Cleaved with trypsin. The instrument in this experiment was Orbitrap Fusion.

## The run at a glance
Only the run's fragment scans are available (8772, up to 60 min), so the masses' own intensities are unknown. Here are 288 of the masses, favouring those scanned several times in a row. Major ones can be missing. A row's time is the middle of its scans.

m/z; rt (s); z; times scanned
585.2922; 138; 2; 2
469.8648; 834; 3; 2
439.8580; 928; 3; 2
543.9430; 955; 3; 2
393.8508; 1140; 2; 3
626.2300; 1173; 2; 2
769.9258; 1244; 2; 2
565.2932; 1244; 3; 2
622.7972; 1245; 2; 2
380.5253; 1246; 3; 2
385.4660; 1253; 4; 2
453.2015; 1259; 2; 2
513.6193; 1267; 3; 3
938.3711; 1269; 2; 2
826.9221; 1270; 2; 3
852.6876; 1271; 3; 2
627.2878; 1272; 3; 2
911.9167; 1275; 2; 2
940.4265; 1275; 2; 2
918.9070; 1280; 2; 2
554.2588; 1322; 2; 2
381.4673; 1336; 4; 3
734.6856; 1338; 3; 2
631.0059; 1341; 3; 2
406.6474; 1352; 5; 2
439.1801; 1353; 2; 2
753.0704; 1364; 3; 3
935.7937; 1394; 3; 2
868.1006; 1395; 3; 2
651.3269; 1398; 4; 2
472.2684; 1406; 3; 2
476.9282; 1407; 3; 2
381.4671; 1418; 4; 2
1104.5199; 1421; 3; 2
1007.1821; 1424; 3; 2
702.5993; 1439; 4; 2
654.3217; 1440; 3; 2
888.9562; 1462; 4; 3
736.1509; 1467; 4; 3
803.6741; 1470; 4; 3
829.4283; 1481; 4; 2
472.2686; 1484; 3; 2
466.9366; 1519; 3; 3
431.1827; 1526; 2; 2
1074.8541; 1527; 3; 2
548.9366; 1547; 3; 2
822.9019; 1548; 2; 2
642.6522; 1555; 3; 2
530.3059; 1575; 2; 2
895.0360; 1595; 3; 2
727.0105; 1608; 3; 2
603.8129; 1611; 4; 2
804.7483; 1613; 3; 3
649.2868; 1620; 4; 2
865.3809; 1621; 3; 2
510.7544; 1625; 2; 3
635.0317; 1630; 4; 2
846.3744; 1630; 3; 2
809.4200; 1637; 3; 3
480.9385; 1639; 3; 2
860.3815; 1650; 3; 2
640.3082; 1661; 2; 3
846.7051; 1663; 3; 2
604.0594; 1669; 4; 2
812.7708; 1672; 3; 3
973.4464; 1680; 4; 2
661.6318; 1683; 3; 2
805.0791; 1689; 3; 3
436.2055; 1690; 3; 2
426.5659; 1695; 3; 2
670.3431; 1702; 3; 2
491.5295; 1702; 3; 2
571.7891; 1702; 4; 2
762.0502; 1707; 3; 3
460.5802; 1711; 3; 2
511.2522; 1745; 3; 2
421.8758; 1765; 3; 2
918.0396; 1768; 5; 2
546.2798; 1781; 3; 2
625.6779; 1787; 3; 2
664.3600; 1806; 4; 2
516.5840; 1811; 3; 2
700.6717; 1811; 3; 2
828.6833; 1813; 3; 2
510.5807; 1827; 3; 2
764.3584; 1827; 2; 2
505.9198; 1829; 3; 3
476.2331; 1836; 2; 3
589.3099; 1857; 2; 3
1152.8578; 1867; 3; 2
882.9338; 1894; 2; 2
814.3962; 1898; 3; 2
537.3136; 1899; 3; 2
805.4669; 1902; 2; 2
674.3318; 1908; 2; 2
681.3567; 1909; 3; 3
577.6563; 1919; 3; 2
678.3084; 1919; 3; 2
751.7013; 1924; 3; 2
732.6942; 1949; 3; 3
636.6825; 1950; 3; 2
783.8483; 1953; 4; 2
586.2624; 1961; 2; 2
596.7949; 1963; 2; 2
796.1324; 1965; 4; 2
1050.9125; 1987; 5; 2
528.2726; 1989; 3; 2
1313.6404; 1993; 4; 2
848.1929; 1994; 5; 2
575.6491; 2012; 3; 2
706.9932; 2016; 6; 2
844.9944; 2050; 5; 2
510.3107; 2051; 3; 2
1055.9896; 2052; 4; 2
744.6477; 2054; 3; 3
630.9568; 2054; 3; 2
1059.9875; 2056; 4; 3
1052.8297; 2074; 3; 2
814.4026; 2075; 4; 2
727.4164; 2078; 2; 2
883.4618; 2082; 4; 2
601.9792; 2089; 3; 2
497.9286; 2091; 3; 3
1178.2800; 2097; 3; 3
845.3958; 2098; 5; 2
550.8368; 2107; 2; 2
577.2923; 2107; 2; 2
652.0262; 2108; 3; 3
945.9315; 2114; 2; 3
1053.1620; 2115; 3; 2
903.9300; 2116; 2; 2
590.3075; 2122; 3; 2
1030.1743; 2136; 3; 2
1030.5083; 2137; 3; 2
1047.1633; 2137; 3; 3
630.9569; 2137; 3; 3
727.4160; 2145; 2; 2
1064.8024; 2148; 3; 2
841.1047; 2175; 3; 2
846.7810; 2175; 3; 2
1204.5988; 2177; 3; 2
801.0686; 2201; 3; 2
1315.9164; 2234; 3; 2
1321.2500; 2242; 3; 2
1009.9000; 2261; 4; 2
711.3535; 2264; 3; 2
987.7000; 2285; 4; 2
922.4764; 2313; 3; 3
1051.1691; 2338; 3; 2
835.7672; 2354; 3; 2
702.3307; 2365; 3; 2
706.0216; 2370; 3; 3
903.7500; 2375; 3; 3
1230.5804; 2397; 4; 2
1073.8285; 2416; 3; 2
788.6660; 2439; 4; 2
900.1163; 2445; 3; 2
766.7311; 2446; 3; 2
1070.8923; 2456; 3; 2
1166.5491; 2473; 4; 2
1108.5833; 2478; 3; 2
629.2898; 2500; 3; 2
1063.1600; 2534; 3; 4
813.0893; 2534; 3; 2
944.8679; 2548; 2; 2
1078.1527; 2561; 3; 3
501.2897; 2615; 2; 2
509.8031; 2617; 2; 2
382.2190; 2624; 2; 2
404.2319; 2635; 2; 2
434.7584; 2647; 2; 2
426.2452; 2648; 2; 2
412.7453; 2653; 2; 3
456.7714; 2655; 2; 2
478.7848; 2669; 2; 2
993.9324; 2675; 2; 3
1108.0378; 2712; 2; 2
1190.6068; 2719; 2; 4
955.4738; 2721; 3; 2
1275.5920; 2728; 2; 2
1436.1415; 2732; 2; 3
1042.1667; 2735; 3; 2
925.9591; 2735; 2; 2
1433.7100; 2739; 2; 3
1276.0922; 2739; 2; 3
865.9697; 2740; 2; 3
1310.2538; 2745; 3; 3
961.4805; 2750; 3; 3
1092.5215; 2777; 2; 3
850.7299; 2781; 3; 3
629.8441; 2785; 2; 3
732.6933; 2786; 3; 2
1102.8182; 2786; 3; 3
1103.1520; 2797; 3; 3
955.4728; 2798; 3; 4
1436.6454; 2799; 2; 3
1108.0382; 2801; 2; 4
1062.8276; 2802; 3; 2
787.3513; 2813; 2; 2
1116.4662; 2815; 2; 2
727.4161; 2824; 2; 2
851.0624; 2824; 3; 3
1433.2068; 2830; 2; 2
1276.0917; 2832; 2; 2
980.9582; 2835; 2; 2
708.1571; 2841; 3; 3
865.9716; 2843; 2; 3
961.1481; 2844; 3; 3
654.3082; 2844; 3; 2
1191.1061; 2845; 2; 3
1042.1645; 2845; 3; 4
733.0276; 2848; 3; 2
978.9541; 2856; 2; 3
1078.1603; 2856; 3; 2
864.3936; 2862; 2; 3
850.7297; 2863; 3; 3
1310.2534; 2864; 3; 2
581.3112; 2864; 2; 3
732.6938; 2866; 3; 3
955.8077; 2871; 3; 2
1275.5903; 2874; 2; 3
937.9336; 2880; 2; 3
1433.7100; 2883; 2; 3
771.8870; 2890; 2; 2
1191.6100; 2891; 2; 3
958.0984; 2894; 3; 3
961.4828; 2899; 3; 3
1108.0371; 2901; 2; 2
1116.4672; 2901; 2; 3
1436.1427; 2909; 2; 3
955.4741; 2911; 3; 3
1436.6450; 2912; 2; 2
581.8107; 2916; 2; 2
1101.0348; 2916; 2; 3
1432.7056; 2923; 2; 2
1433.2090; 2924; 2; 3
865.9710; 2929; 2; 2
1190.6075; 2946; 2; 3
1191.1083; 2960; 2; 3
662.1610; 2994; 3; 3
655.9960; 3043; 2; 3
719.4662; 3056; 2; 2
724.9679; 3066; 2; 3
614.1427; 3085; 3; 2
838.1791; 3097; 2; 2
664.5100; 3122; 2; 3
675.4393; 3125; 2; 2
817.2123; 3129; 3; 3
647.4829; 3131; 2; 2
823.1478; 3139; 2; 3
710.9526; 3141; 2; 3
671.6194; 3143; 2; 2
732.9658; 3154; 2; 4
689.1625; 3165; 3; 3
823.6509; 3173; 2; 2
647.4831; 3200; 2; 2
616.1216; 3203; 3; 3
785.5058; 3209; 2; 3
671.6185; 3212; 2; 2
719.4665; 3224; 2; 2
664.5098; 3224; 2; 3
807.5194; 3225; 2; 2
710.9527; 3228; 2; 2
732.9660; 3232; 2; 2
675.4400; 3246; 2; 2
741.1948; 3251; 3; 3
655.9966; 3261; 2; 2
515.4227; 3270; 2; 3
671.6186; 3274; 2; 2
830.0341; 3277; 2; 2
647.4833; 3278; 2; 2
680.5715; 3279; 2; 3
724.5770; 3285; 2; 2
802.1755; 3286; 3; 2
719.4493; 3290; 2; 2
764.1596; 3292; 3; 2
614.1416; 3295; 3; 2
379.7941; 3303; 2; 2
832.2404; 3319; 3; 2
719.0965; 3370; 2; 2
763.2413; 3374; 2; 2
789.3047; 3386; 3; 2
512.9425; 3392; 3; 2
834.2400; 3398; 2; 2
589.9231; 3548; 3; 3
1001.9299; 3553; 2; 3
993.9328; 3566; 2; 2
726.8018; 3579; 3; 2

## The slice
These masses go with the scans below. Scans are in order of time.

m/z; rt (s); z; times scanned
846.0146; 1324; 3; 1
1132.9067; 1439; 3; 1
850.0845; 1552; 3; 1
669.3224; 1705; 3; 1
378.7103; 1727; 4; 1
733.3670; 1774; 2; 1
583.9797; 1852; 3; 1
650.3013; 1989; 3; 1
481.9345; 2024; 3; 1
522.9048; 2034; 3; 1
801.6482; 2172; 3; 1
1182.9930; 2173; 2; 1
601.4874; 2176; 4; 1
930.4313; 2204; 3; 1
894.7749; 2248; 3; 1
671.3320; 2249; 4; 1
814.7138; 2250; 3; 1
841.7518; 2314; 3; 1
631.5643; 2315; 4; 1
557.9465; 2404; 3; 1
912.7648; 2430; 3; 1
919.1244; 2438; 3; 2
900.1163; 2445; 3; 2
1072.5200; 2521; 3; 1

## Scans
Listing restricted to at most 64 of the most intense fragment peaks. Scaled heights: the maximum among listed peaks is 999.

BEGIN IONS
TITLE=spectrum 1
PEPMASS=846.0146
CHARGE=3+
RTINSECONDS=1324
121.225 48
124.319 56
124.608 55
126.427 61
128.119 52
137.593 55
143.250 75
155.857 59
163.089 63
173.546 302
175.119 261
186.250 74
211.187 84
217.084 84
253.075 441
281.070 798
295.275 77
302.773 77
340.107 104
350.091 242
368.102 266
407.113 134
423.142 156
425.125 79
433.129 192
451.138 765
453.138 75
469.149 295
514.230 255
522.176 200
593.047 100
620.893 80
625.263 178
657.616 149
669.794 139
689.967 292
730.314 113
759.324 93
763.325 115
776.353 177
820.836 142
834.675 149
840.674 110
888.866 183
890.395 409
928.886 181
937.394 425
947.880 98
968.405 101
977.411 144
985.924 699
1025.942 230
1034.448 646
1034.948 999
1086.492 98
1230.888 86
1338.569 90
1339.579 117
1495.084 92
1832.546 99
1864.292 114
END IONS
Annotated peaks: 1034.95 [y19²⁺ iso1], 281.07 [b2], 451.14 [b4-H2O], 985.92 [y18²⁺], 1034.45 [y19²⁺], 253.08 [a2], 937.39 [y17²⁺], 890.40 [y8], 469.15 [b4], 368.10 [b3], 175.12 [y1], 514.23 [y9²⁺], 350.09 [b3-H2O], 1025.94 [y19-NH3²⁺], 888.87 [y16²⁺], 928.89 [y17-NH3²⁺], 776.35 [y7], 977.41 [y18-NH3²⁺], 669.79 [y12²⁺], 1339.58 [y12 iso1], 340.11 [a3], 759.32 [y7-NH3], 1338.57 [y12]
Suggested sequence: C[+39.9949]HSTPPPHDADSSHHNGTAEQDR (75%) / another sequence or form (25%)

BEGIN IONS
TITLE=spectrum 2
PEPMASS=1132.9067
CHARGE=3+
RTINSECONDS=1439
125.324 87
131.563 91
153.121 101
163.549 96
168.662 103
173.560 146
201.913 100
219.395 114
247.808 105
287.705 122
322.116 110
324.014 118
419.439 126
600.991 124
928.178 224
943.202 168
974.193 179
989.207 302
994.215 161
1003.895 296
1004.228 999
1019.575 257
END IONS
Annotated peaks: no assignments
Suggested sequence: not identified

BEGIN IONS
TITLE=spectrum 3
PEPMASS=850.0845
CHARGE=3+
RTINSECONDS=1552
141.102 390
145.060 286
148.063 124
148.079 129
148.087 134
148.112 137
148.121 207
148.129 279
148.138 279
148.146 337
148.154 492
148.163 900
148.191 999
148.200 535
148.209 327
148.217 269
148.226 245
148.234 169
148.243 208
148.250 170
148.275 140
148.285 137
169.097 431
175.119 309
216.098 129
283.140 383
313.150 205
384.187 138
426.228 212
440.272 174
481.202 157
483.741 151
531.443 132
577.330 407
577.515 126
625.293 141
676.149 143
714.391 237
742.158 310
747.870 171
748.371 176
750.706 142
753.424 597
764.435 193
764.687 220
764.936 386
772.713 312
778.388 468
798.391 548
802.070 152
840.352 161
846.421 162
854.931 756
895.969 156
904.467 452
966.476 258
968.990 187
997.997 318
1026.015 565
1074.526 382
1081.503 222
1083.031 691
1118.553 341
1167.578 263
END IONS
Annotated peaks: no assignments
Suggested sequence: no peptide assigned

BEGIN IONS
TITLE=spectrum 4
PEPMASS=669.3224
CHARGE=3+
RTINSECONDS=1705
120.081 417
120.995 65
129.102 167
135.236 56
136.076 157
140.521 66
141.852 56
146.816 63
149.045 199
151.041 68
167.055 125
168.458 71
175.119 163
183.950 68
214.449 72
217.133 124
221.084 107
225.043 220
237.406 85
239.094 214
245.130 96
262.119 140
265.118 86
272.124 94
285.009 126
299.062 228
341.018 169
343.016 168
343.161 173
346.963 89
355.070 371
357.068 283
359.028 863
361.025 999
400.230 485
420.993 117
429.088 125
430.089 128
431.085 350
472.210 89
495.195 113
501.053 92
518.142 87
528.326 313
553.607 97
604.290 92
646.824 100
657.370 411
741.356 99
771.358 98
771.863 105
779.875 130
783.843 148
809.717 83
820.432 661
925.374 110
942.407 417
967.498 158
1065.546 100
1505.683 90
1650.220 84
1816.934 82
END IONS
Annotated peaks: 820.43 [y6], 400.23 [y3], 120.08 [Imm-F], 942.41 [b8], 657.37 [y5], 528.33 [y4], 175.12 [y1], 967.50 [y7], 136.08 [Imm-Y], 262.12 [b2], 779.88 [y12²⁺], 495.20 [int. HENN], 925.37 [b8-NH3], 771.86 [y12-NH3²⁺ iso1], 646.82 [y10²⁺], 771.36 [y12-NH3²⁺]
Suggested sequence: FNSVHENNPFYEKPQR (99%)

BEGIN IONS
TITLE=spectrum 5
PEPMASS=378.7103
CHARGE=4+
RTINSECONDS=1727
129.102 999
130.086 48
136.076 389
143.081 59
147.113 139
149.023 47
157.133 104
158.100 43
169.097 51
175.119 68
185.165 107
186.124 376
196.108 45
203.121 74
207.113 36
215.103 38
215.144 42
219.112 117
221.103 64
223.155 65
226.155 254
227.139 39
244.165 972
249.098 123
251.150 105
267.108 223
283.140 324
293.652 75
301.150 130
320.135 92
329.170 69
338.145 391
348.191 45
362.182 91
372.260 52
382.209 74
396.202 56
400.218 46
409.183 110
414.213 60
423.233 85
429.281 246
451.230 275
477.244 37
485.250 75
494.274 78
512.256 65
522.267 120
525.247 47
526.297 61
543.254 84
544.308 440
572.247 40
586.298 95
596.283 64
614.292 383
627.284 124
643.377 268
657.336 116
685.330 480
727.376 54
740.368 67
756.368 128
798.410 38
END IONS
Annotated peaks: 129.10 [y1-H2O], 244.17 [y2], 685.33 [b6], 544.31 [y5], 338.15 [int. AEH], 136.08 [Imm-Y], 451.23 [int. AEHL], 643.38 [y6], 226.16 [y2-H2O], 429.28 [y4], 147.11 [y1], 301.15 [int. DGK], 756.37 [b7], 522.27 [b5], 657.34 [a6], 409.18 [b4], 320.14 [int. AEH-H2O], 543.25 [int. EHLY], 494.27 [a5], 485.25 [int. HLYA], 526.30 [y5-H2O], 414.21 [int. HLY], 143.08 [b2], 372.26 [y3], 130.09 [y1-NH3], 400.22 [int. VDGK], 348.19 [int. LYA], 215.14 [y4²⁺], 227.14 [y2-NH3]
Suggested sequence: AAEHLYAIVDGKPK (99%)

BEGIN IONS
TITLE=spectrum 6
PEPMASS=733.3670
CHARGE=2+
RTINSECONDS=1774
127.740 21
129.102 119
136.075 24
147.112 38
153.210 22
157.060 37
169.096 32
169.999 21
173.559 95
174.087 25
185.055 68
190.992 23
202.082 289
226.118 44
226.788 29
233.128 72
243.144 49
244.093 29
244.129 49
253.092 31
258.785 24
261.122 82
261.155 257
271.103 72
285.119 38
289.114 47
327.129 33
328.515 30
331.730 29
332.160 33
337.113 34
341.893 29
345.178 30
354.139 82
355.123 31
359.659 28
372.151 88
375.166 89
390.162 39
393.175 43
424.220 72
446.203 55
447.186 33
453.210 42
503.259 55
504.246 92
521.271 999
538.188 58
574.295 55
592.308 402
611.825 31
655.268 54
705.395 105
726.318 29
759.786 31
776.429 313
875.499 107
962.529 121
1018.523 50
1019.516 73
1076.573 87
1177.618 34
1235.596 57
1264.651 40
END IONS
Annotated peaks: 521.27 [y4], 592.31 [y5], 776.43 [y7], 202.08 [b2], 261.16 [y2], 962.53 [y9], 129.10 [y1-H2O], 875.50 [y8], 705.40 [y6], 504.25 [y4-NH3], 375.17 [int. PYN], 372.15 [b4-H2O], 1076.57 [y10], 261.12 [a3], 424.22 [y3], 271.10 [b3-H2O], 185.06 [b2-NH3], 503.26 [y4-H2O], 446.20 [int. APYN], 243.14 [y2-H2O], 244.13 [y2-NH3], 289.11 [b3], 1264.65 [y12], 390.16 [b4], 147.11 [y1], 1177.62 [y11], 332.16 [int. APY], 169.10 [int. AP], 174.09 [a2], 136.08 [Imm-Y]
Suggested sequence: SNSTNSVAIAPYNK (99%)

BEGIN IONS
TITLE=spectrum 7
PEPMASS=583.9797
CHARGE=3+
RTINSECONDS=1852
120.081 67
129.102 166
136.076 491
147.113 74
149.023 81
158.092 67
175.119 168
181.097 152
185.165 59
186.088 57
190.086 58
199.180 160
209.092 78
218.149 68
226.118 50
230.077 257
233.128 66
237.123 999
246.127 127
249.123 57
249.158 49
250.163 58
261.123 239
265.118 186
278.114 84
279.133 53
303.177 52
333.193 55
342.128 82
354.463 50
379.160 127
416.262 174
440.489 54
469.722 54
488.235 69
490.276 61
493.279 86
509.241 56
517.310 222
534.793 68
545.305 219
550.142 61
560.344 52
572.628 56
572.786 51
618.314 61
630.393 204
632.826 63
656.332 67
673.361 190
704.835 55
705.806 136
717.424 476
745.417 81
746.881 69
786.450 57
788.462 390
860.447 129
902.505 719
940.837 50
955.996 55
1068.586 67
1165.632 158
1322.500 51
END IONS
Annotated peaks: 230.08 [b2], 545.31 [y5], 673.36 [y6], 416.26 [y4], 175.12 [y1], 1165.63 [y11], 534.79 [y10²⁺], 158.09 [y1-NH3], 1068.59 [y10], 656.33 [y6-NH3], 786.45 [y7]
Suggested sequence: DNINKPPANLQEGLAR (99%)

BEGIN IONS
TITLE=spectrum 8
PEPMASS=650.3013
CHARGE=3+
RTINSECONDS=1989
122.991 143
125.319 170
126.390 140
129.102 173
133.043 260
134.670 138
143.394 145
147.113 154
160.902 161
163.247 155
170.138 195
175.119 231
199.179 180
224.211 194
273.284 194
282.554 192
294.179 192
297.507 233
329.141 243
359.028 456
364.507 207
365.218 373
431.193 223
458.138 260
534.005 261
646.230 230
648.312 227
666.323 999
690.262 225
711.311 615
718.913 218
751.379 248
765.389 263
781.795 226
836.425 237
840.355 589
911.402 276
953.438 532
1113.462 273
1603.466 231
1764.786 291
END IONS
Annotated peaks: no assignments
Suggested sequence: unknown

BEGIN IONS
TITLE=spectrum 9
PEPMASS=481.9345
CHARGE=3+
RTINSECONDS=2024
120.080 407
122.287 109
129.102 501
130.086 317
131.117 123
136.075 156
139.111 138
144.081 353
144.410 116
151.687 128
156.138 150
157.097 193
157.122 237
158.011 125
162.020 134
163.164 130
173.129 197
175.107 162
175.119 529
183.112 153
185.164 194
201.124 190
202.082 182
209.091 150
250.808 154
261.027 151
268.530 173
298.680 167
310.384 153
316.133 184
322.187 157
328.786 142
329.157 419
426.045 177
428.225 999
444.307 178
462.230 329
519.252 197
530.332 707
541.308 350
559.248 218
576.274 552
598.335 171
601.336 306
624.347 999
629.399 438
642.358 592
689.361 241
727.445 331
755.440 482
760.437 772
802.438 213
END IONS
Annotated peaks: 624.35 [b6-H2O], 428.23 [b4], 642.36 [b6], 576.27 [y5], 129.10 [y1-H2O], 755.44 [b7], 329.16 [b3], 541.31 [b5], 727.45 [a7], 462.23 [y4], 130.09 [y1-NH3], 689.36 [y6], 559.25 [y5-NH3], 802.44 [y7]
Suggested sequence: RGDVLTLLNSNNK (99%)

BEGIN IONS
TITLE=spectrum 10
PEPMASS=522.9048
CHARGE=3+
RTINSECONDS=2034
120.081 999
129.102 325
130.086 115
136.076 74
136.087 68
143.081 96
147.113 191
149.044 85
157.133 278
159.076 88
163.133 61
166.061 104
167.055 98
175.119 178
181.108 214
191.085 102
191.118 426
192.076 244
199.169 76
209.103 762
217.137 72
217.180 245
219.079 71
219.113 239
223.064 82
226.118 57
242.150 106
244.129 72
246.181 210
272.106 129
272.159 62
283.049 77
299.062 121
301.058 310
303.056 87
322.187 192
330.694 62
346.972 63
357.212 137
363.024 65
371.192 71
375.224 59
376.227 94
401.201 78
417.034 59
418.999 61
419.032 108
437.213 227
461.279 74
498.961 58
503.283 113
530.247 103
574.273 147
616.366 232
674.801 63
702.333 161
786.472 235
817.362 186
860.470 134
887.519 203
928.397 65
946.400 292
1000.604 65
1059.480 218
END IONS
Annotated peaks: 120.08 [Imm-F], 191.12 [a2], 946.40 [y7], 219.11 [b2], 437.21 [y3], 1059.48 [y8], 817.36 [y6], 175.12 [y1], 702.33 [y5], 574.27 [y4], 530.25 [y8²⁺], 928.40 [y7-H2O], 674.80 [y11²⁺]
Suggested sequence: FAASMLEDQHFDR (99%)
Apparently also in the isolation window: AHIDKLTGILQEVK (3+, m/z 522.31): 147.11 [y1], 209.10 [b2], 246.18 [y2], 322.19 [b3], 375.22 [y3], 503.28 [y4], 616.37 [y5], 786.47 [y7], 887.52 [y8], 1000.60 [y9]

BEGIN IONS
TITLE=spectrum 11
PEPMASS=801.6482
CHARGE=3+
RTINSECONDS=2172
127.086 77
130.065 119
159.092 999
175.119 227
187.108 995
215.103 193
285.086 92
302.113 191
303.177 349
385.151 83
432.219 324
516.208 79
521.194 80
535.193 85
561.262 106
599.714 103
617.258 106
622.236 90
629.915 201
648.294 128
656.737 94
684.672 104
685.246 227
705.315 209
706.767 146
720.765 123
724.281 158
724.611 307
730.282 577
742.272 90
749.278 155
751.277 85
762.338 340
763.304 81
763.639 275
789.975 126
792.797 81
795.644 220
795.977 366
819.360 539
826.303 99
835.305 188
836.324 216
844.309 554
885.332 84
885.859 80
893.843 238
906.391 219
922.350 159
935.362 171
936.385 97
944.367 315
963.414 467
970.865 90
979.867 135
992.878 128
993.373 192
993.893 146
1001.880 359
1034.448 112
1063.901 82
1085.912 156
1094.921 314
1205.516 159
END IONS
Annotated peaks: 159.09 [Imm-W], 187.11 [a2], 730.28 [y23³⁺], 844.31 [y19²⁺], 819.36 [y9], 963.41 [y11], 795.98 [precursor-NH3³⁺], 1001.88 [y22²⁺], 303.18 [y3], 762.34 [y8], 432.22 [y4], 944.37 [y21²⁺], 1094.92 [y23²⁺], 893.84 [y20²⁺], 175.12 [y1], 795.64 [precursor-H2O³⁺], 906.39 [y10], 705.32 [y7], 215.10 [b2], 993.37 [y22-NH3²⁺], 302.11 [int. WD], 835.31 [y19-H2O²⁺], 935.36 [y21-H2O²⁺], 1205.52 [y15], 1085.91 [y23-H2O²⁺], 992.88 [y22-H2O²⁺], 648.29 [y6], 1034.45 [y12], 617.26 [b5], 561.26 [y5], 742.27 [y17-H2O²⁺], 751.28 [y17²⁺], 885.33 [y20-NH3²⁺], 763.30 [y24³⁺], 516.21 [b4]
Suggested sequence: DVWDTVGEEEGGGAGSGGGSEEGAR and a calcium ion in place of two protons (+37.947 Da), position not fixed by the fragments (90%)

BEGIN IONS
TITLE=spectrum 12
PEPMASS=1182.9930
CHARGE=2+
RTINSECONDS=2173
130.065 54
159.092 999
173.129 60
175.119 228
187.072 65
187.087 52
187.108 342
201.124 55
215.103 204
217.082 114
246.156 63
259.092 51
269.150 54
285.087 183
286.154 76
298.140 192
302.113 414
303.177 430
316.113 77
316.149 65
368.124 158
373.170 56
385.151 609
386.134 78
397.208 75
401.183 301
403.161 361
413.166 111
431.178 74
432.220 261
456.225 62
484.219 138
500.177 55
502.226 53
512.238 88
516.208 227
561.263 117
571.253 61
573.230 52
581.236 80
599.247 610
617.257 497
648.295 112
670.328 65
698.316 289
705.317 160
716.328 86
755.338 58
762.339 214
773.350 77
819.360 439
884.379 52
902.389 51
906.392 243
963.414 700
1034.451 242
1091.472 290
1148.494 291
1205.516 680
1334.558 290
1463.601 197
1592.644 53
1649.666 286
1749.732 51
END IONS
Relative to scan 11, this peptide measures about 37.95 Da lighter. The peaks in common include scan 11's y6, y7, y8, y9, y10, y11, y12 and y15.
Annotated peaks: 159.09 [Imm-W], 963.41 [y11], 1205.52 [y15], 599.25 [b5-H2O], 385.15 [int. WDT-H2O], 617.26 [b5], 819.36 [y9], 303.18 [y3], 302.11 [int. WD], 403.16 [int. WDT], 187.11 [a2], 401.18 [b3], 1148.49 [y14], 1334.56 [y16], 1091.47 [y13], 698.32 [b6-H2O], 1649.67 [y19], 432.22 [y4], 906.39 [y10], 1034.45 [y12], 175.12 [y1], 516.21 [b4], 762.34 [y8], 215.10 [b2], 1463.60 [y17], 298.14 [int. DTV-H2O], 705.32 [y7], 561.26 [y5], 217.08 [int. DT], 648.30 [y6], 716.33 [b6], 316.11 [int. GEE], 773.35 [b7], 286.15 [y3-NH3], 316.15 [int. DTV], 187.07 [int. GE], 246.16 [y2], 173.13 [int. TV-CO], 755.34 [b7-H2O], 373.17 [int. DTVG], 201.12 [int. TV], 1592.64 [y18], 884.38 [b8-H2O], 259.09 [int. EE], 902.39 [b8]
Suggested sequence: DVWDTVGEEEGGGAGSGGGSEEGAR (99%)

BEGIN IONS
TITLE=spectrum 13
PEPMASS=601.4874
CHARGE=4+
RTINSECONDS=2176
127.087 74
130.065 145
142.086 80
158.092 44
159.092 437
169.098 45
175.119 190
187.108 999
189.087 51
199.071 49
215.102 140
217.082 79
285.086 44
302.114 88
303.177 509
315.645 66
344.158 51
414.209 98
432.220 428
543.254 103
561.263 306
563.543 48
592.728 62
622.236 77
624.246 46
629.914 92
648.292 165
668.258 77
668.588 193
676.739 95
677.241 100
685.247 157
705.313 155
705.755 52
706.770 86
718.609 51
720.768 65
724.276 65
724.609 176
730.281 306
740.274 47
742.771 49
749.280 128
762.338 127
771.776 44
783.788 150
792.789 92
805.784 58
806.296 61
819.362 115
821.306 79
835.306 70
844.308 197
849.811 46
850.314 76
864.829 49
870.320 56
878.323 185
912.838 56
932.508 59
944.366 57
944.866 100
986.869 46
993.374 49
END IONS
Annotated peaks: 187.11 [a2], 303.18 [y3], 159.09 [Imm-W], 432.22 [y4], 561.26 [y5], 844.31 [y19²⁺], 175.12 [y1], 648.29 [y6], 705.31 [y7], 215.10 [b2], 762.34 [y8], 819.36 [y9], 543.25 [y5-H2O], 944.87 [y21²⁺ iso1], 414.21 [y4-H2O], 302.11 [int. WD], 217.08 [int. DT], 835.31 [y19-H2O²⁺], 315.65 [y6-H2O²⁺], 944.37 [y21²⁺], 189.09 [int. DT-CO], 344.16 [y7-H2O²⁺], 199.07 [int. DT-H2O], 993.37 [y22-NH3²⁺], 158.09 [y1-NH3]
Suggested sequence: DVWDTVGEEEGGGAGSGGGSEEGAR with a calcium ion in place of two protons (+37.947 Da) (unlocalised) (40%) / another sequence or form (60%)

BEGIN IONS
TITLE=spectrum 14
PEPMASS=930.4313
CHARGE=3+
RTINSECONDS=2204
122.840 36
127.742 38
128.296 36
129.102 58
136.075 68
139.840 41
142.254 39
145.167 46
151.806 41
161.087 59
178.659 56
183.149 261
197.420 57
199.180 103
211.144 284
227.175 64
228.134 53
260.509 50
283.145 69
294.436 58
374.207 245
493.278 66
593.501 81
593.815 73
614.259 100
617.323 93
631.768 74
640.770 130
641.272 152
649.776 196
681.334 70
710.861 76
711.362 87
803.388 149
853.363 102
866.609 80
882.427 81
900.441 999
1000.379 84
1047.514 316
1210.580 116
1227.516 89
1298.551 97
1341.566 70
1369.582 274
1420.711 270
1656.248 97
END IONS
Annotated peaks: 900.44 [y10], 1047.51 [y11], 211.14 [int. PL], 1369.58 [b13], 1420.71 [y14], 183.15 [int. PL-CO], 374.21 [int. PLY], 649.78 [b12²⁺], 641.27 [b12-NH3²⁺], 803.39 [y9], 640.77 [b12-H2O²⁺], 1210.58 [y12], 614.26 [b11²⁺], 1298.55 [b12], 617.32 [y7], 1227.52 [b11], 711.36 [y14²⁺ iso1], 1000.38 [b9], 882.43 [y10-H2O], 710.86 [y14²⁺], 136.08 [Imm-Y], 129.10 [y1-H2O], 228.13 [int. LN]
Suggested sequence: ETSQAAHDC[+57.0215]LNAAPLYFPGEGAEGGVK (90%)

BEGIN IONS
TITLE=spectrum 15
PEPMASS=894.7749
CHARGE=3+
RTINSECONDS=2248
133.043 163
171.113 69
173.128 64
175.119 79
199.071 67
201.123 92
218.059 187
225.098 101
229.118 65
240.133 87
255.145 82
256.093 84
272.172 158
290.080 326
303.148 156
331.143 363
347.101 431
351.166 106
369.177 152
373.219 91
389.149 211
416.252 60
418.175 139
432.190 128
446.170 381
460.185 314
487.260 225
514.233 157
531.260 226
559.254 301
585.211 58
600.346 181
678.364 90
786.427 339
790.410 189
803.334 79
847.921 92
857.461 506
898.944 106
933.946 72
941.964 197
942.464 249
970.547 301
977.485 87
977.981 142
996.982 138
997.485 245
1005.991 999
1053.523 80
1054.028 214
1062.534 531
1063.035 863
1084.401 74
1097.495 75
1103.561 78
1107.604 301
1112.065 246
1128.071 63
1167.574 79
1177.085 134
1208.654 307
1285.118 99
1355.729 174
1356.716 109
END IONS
Annotated peaks: 1005.99 [y18²⁺], 1063.04 [y19²⁺ iso1], 1062.53 [y19²⁺], 857.46 [y7], 347.10 [int. GC[+57.0215]E], 446.17 [int. GC[+57.0215]EV], 331.14 [b3], 786.43 [y6], 290.08 [int. C[+57.0215]E], 460.19 [b4], 1208.65 [y10], 970.55 [y8], 559.25 [b5], 1107.60 [y9], 942.46 [y16²⁺ iso1], 1112.07 [y20²⁺], 997.49 [y18-NH3²⁺], 531.26 [a5], 487.26 [y4], 1054.03 [y19-NH3²⁺], 389.15 [int. C[+57.0215]EV], 941.96 [y16²⁺], 790.41 [y13²⁺], 218.06 [int. GC[+57.0215]], 600.35 [y5], 1355.73 [y11], 133.04 [Imm-C(cam)], 272.17 [y2], 303.15 [a3], 977.98 [y17²⁺ iso1], 996.98 [y18-H2O²⁺], 432.19 [a4], 225.10 [int. SH], 1285.12 [y23²⁺], 201.12 [int. EV-CO], 847.92 [y14²⁺], 373.22 [y3], 678.36 [y11²⁺], 977.49 [y17²⁺], 255.15 [y2-NH3], 1053.52 [y19-H2O²⁺], 175.12 [y1], 1167.57 [y21-H2O²⁺], 1103.56 [y20-NH3²⁺], 171.11 [b2], 229.12 [int. EV]
Suggested sequence: IGC[+57.0215]EVIGASTDSHFTHLAWINTPR (99%)

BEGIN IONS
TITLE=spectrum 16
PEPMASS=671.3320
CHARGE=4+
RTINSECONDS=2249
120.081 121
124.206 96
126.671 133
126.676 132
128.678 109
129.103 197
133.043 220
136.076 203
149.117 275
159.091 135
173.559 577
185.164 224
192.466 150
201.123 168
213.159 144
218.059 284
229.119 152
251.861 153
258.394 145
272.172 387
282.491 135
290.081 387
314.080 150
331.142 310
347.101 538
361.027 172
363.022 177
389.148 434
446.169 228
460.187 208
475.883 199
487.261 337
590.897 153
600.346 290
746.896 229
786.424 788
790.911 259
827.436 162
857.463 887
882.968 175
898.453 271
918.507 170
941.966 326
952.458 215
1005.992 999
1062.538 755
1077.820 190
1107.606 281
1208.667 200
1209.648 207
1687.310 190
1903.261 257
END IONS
Same neutral mass as scan 15, at another charge and at about the same time. Shared peaks include that scan's y5, y6, y7, y9, y10, y16²⁺, y18²⁺ and y19²⁺.
Annotated peaks: 1005.99 [y18²⁺], 857.46 [y7], 786.42 [y6], 1062.54 [y19²⁺], 347.10 [int. GC[+57.0215]E], 389.15 [int. C[+57.0215]EV], 290.08 [int. C[+57.0215]E], 272.17 [y2], 487.26 [y4], 941.97 [y16²⁺], 331.14 [b3], 600.35 [y5], 218.06 [int. GC[+57.0215]], 1107.61 [y9], 898.45 [y15²⁺], 746.90 [y12²⁺], 446.17 [int. GC[+57.0215]EV], 185.16 [int. VI-CO], 133.04 [Imm-C(cam)], 460.19 [b4], 1208.67 [y10], 201.12 [int. EV-CO], 229.12 [int. EV], 213.16 [int. VI], 159.09 [Imm-W], 120.08 [Imm-F]
Suggested sequence: IGC[+57.0215]EVIGASTDSHFTHLAWINTPR (99%)

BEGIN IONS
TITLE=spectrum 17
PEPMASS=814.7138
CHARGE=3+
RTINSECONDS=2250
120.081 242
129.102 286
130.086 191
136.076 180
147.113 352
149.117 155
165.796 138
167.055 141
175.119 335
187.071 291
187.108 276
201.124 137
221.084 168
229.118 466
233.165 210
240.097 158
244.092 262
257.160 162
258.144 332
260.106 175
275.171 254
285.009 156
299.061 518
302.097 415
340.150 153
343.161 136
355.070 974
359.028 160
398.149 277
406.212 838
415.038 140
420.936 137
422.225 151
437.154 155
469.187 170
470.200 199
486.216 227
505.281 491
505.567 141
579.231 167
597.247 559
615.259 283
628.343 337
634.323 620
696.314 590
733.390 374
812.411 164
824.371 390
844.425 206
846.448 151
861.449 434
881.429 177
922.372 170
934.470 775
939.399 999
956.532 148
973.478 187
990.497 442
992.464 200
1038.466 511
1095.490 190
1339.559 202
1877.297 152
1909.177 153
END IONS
Annotated peaks: 939.40 [b8], 406.21 [y3], 634.32 [y5], 696.31 [b6], 597.25 [b5], 1038.47 [b9], 505.28 [y4], 229.12 [int. DL], 990.50 [y8], 861.45 [y7], 302.10 [int. GED], 824.37 [b7], 733.39 [y6], 147.11 [y1], 258.14 [y2-NH3], 187.07 [int. GE], 129.10 [y1-H2O], 398.15 [b3], 244.09 [int. QD], 275.17 [y2], 486.22 [int. DLEQ], 844.43 [y7-NH3], 1339.56 [b12], 470.20 [b8²⁺], 130.09 [y1-NH3], 1095.49 [b10], 260.11 [int. MQ], 469.19 [b4], 922.37 [b8-NH3], 579.23 [b5-H2O], 257.16 [y2-H2O], 340.15 [b6-NH3²⁺], 422.23 [y7-H2O²⁺], 201.12 [int. DL-CO], 343.16 [int. VQD]
Suggested sequence: EMHAQVQDVGEDLEQVEVMQK (99%)

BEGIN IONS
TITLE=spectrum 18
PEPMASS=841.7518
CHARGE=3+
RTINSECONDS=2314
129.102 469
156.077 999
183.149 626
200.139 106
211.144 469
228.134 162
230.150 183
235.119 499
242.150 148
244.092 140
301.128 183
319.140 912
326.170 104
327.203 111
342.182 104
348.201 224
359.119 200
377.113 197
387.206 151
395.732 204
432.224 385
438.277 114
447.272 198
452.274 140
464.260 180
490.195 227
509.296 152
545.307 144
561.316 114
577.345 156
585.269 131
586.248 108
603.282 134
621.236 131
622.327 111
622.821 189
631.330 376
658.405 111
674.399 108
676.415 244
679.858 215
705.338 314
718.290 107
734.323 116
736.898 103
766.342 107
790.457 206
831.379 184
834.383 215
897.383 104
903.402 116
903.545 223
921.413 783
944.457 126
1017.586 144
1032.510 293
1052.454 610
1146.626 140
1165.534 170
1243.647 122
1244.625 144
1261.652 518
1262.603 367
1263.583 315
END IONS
Annotated peaks: 156.08 [y1], 319.14 [y2], 921.41 [y7], 183.15 [int. PL-CO], 1052.45 [y8], 1261.65 [b11], 235.12 [int. PH], 211.14 [int. PL], 432.22 [y3], 631.33 [b11²⁺], 705.34 [y5], 676.42 [b6], 490.20 [int. SEC[+57.0215]L], 348.20 [int. PHL], 903.55 [b8], 834.38 [y6], 679.86 [b12²⁺], 790.46 [b7], 395.73 [b7²⁺], 359.12 [int. NED], 447.27 [int. PHLV], 377.11 [int. SEC[+57.0215]], 622.82 [b11-NH3²⁺], 230.15 [b2], 301.13 [y2-H2O], 464.26 [b4], 1165.53 [y9], 228.13 [int. NL], 577.35 [b5], 509.30 [b9²⁺], 387.21 [int. C[+57.0215]LL], 545.31 [y4], 1244.63 [b11-NH3], 1017.59 [b9], 452.27 [b8²⁺], 1146.63 [b10], 244.09 [int. NE], 1243.65 [b11-H2O], 903.40 [y7-H2O], 561.32 [int. PHLVN], 622.33 [b11-H2O²⁺], 658.41 [b6-H2O], 327.20 [b3], 674.40 [int. PHLVNL], 718.29 [int. PLMSEC[+57.0215]], 200.14 [int. NL-CO], 326.17 [int. DPL], 342.18 [int. PLM]
Suggested sequence: KTPHLVNLNEDPLMSEC[+57.0215]LLYH (99%)

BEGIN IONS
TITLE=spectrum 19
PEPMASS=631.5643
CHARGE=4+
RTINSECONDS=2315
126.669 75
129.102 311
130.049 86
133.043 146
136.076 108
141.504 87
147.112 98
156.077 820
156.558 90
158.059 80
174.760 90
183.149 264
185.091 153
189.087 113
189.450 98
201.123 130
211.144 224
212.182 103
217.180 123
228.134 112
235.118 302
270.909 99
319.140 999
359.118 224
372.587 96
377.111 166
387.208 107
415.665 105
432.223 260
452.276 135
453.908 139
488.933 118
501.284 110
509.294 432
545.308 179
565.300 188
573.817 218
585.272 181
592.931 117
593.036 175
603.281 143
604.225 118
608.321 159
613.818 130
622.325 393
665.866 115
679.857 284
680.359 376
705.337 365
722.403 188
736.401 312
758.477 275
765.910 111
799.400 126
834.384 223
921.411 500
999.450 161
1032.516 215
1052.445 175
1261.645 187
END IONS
The same neutral mass as scan 18, at another charge and at about the same time. The peaks in common include scan 18's y1, y2, y3, y4, y5, y6, y7 and y8.
Annotated peaks: 319.14 [y2], 156.08 [y1], 921.41 [y7], 509.29 [b9²⁺], 622.33 [b11-H2O²⁺], 680.36 [b12²⁺ iso1], 705.34 [y5], 736.40 [b13²⁺], 235.12 [int. PH], 679.86 [b12²⁺], 183.15 [int. PL-CO], 432.22 [y3], 211.14 [int. PL], 359.12 [int. NED], 834.38 [y6], 573.82 [b10²⁺], 565.30 [b10-NH3²⁺], 1261.65 [b11], 545.31 [y4], 1052.45 [y8], 377.11 [int. SEC[+57.0215]], 133.04 [Imm-C(cam)], 452.28 [b8²⁺], 228.13 [int. NL], 136.08 [Imm-Y], 387.21 [int. C[+57.0215]LL]
Suggested sequence: KTPHLVNLNEDPLMSEC[+57.0215]LLYH (99%)

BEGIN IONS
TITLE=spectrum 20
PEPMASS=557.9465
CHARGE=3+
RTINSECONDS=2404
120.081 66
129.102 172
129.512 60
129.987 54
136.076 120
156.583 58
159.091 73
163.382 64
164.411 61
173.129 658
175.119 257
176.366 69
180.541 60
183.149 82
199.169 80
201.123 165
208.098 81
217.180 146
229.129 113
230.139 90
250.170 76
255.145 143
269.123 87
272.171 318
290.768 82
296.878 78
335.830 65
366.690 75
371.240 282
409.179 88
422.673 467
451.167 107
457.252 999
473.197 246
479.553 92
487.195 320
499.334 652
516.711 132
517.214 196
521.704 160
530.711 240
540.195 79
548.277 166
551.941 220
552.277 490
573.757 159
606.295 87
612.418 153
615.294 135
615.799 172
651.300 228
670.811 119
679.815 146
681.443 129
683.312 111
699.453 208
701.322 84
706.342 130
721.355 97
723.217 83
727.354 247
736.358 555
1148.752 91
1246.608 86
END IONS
Annotated peaks: 173.13 [a2], 499.33 [y4], 736.36 [y12²⁺], 272.17 [y2], 371.24 [y3], 175.12 [y1], 727.35 [y12-H2O²⁺], 651.30 [b11²⁺], 551.94 [precursor-H2O³⁺], 699.45 [y6], 615.80 [y10²⁺ iso1], 201.12 [b2], 612.42 [y5], 679.82 [y11²⁺], 255.15 [y2-NH3], 615.29 [y10²⁺], 681.44 [y6-H2O], 136.08 [Imm-Y], 670.81 [y11-H2O²⁺], 606.30 [y10-H2O²⁺], 250.17 [y4²⁺]
Suggested sequence: SLLEYAEESIKVPR plus a calcium ion in place of two protons (+37.947 Da), site not determined (90%)

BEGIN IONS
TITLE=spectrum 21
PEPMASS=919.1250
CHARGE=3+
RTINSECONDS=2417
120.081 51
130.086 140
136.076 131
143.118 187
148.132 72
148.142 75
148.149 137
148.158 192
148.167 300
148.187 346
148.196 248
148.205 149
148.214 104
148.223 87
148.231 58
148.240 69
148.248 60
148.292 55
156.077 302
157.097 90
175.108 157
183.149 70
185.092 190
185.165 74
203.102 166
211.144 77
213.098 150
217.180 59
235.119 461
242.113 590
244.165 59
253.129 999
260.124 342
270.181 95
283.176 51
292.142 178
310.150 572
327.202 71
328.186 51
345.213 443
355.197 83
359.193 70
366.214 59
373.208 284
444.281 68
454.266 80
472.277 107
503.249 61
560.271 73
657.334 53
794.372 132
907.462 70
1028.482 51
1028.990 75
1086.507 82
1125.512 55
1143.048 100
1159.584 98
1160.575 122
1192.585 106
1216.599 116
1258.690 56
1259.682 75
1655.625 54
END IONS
Annotated peaks: 253.13 [y2], 242.11 [b3-H2O], 235.12 [y2-H2O], 345.21 [a4], 260.12 [b3], 156.08 [y1], 373.21 [b4], 185.09 [b2-H2O], 203.10 [b2], 175.11 [a2], 136.08 [Imm-Y], 1216.60 [y10], 472.28 [b5], 270.18 [int. GIV], 355.20 [b4-H2O], 454.27 [b5-H2O], 1028.99 [y19²⁺ iso1], 560.27 [y9²⁺], 444.28 [a5], 366.21 [y3], 657.33 [y6], 1028.48 [y19²⁺], 328.19 [int. VLD]
Suggested sequence: TTGIVLDSGDGVSHTVPIYE[+57.0215]GYALPH (15%) / TTGIVLDSGDGVSH[+57.0215]TVPIYEGYALPH (15%) / another sequence or form (70%)
Too few site-determining ions to place the modification firmly.

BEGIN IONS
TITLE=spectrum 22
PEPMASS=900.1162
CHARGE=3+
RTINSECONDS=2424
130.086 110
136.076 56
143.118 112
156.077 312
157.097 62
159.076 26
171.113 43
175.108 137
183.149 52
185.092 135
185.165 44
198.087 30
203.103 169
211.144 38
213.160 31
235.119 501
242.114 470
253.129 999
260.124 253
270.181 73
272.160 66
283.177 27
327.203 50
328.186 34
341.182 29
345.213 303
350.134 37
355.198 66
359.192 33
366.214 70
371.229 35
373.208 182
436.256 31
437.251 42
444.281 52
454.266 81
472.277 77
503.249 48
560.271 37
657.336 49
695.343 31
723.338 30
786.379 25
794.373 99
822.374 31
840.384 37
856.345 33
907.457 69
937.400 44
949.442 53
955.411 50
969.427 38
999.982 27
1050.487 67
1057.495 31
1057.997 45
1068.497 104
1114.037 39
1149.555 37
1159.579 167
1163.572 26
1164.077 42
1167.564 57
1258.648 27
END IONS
Annotated peaks: 253.13 [y2], 235.12 [y2-H2O], 242.11 [b3-H2O], 156.08 [y1], 345.21 [a4], 260.12 [b3], 373.21 [b4], 203.10 [b2], 1159.58 [y10], 175.11 [a2], 185.09 [b2-H2O], 143.12 [int. GI-CO], 454.27 [b5-H2O], 472.28 [b5], 270.18 [int. GIV], 366.21 [y3], 355.20 [b4-H2O], 272.16 [int. TGI], 157.10 [int. GV], 136.08 [Imm-Y], 949.44 [y8], 444.28 [a5], 183.15 [int. PI-CO], 657.34 [y6], 503.25 [int. PIYE], 1058.00 [y20²⁺ iso1], 185.17 [int. IV-CO], 171.11 [int. GI], 1164.08 [y22²⁺ iso1], 437.25 [y4], 1114.04 [y21²⁺], 211.14 [int. PI], 350.13 [int. YEG], 560.27 [int. PIYEG], 371.23 [int. TGIV], 328.19 [int. VLD], 1057.50 [y20²⁺], 213.16 [int. IV], 723.34 [int. PIYEGY], 1258.65 [y11], 999.98 [y19²⁺], 1163.57 [y22²⁺], 159.08 [int. TG], 786.38 [y7]
Suggested sequence: TTGIVLDSGDGVSHTVPIYEGYALPH (99%)

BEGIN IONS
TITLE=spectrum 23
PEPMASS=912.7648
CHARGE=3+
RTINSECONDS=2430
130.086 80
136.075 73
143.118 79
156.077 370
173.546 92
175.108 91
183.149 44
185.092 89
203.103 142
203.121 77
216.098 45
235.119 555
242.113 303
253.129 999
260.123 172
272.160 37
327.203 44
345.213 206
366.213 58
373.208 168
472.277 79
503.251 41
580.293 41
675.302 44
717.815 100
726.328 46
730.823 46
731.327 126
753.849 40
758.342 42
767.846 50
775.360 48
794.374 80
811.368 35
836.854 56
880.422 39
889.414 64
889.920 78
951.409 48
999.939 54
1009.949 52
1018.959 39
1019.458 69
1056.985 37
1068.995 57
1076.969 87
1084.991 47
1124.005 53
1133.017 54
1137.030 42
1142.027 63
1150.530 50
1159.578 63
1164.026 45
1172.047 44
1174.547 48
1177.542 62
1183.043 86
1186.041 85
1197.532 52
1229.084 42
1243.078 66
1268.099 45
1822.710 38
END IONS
Relative to scan 22, this peptide measures about 37.95 Da heavier. Recurring here: that scan's b2, b3, b4, b5, y1, y2 and y3. Moved by the same mass, divided by the ion's charge: scan 22's y10 to 1197.53, y19²⁺ to 1018.96, y21²⁺ to 1133.02.
Annotated peaks: 253.13 [y2], 235.12 [y2-H2O], 156.08 [y1], 242.11 [b3-H2O], 345.21 [a4], 260.12 [b3], 373.21 [b4], 203.10 [b2], 175.11 [a2], 185.09 [b2-H2O], 1186.04 [b23²⁺], 472.28 [b5], 889.92 [y16²⁺ iso1], 136.08 [Imm-Y], 1019.46 [y19²⁺ iso1], 889.41 [y16²⁺], 366.21 [y3], 1069.00 [b21²⁺], 1133.02 [y21²⁺], 1124.01 [y21-H2O²⁺], 1197.53 [y10], 1009.95 [y19-H2O²⁺], 767.85 [y13²⁺], 1150.53 [b22²⁺], 1018.96 [y19²⁺], 272.16 [int. TGI], 811.37 [y14²⁺]
Suggested sequence: TTGIVLDSGDGVSHTVPIYEGYALPH with a calcium ion in place of two protons (+37.947 Da); the site is not settled (90%)

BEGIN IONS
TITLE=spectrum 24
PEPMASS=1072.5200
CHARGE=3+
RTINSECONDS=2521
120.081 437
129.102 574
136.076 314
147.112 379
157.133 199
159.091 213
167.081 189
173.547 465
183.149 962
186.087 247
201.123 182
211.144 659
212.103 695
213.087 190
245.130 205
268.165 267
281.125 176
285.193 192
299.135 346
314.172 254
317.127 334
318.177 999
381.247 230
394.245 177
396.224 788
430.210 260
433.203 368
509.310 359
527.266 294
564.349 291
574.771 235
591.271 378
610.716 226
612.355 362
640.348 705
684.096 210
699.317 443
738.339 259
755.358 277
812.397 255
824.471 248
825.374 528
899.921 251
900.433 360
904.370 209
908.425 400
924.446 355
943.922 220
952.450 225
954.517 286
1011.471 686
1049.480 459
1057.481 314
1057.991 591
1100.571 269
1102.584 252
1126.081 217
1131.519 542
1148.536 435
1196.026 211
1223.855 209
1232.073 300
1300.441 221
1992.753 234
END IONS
Annotated peaks: 318.18 [y3], 183.15 [a2], 396.22 [int. PLGQ], 640.35 [b6], 212.10 [int. PN], 1011.47 [y10], 211.14 [b2], 1057.99 [y21²⁺ iso1], 129.10 [y1-H2O], 1131.52 [y11-NH3], 825.37 [y8], 120.08 [Imm-F], 1148.54 [y11], 908.43 [y18²⁺], 147.11 [y1], 591.27 [y6], 433.20 [y4], 612.36 [a6], 509.31 [b5], 924.45 [y9], 299.14 [int. PNS], 317.13 [int. GQM], 1057.48 [y21²⁺], 527.27 [int. PLGQM], 1100.57 [b10], 268.17 [int. PLG], 430.21 [int. LGQM], 738.34 [y7], 314.17 [int. LAE], 899.92 [y18-NH3²⁺], 824.47 [b8], 186.09 [int. GQ], 574.77 [y11²⁺], 381.25 [b4], 159.09 [Imm-W], 245.13 [int. ML], 281.13 [int. PNS-H2O]
Suggested sequence: LPLGQMLAEFPNSPNGGGWVHSVSFSADGNK at M+2 (75%) / LPLGQMLAEFPN[+0.9840]SPNGGGWVHSVSFSADGNK at M+1 (20%)
A deamidated peptide is hard to tell from a heavier isotope of the unmodified one.

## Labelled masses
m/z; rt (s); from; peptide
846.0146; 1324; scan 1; C[+39.9949]HSTPPPHDADSSHHNGTAEQDR (uncertain)
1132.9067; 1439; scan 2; unassigned
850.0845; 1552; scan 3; unassigned
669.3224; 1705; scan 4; FNSVHENNPFYEKPQR
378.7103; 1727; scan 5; AAEHLYAIVDGKPK
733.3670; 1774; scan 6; SNSTNSVAIAPYNK
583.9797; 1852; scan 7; DNINKPPANLQEGLAR
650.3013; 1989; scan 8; unassigned
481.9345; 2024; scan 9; RGDVLTLLNSNNK
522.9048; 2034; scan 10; FAASMLEDQHFDR
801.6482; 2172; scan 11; DVWDTVGEEEGGGAGSGGGSEEGAR, carrying a calcium ion in place of two protons (+37.947 Da) at an undetermined site
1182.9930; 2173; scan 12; DVWDTVGEEEGGGAGSGGGSEEGAR
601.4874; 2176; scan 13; DVWDTVGEEEGGGAGSGGGSEEGAR and a calcium ion in place of two protons (+37.947 Da), position not fixed by the fragments (only a guess)
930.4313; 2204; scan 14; ETSQAAHDC[+57.0215]LNAAPLYFPGEGAEGGVK
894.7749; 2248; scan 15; IGC[+57.0215]EVIGASTDSHFTHLAWINTPR
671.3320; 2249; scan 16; IGC[+57.0215]EVIGASTDSHFTHLAWINTPR
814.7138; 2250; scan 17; EMHAQVQDVGEDLEQVEVMQK
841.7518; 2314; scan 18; KTPHLVNLNEDPLMSEC[+57.0215]LLYH
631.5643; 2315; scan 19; KTPHLVNLNEDPLMSEC[+57.0215]LLYH
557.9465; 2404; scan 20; SLLEYAEESIKVPR and a calcium ion in place of two protons (+37.947 Da), position not fixed by the fragments
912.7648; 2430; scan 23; TTGIVLDSGDGVSHTVPIYEGYALPH, carrying a calcium ion in place of two protons (+37.947 Da) at an undetermined site
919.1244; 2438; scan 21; TTGIVLDSGDGVSHTVPIYE[+57.0215]GYALPH (only a guess)
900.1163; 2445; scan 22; TTGIVLDSGDGVSHTVPIYEGYALPH
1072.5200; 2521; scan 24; LPLGQMLAEFPNSPNGGGWVHSVSFSADGNK at M+2 (uncertain)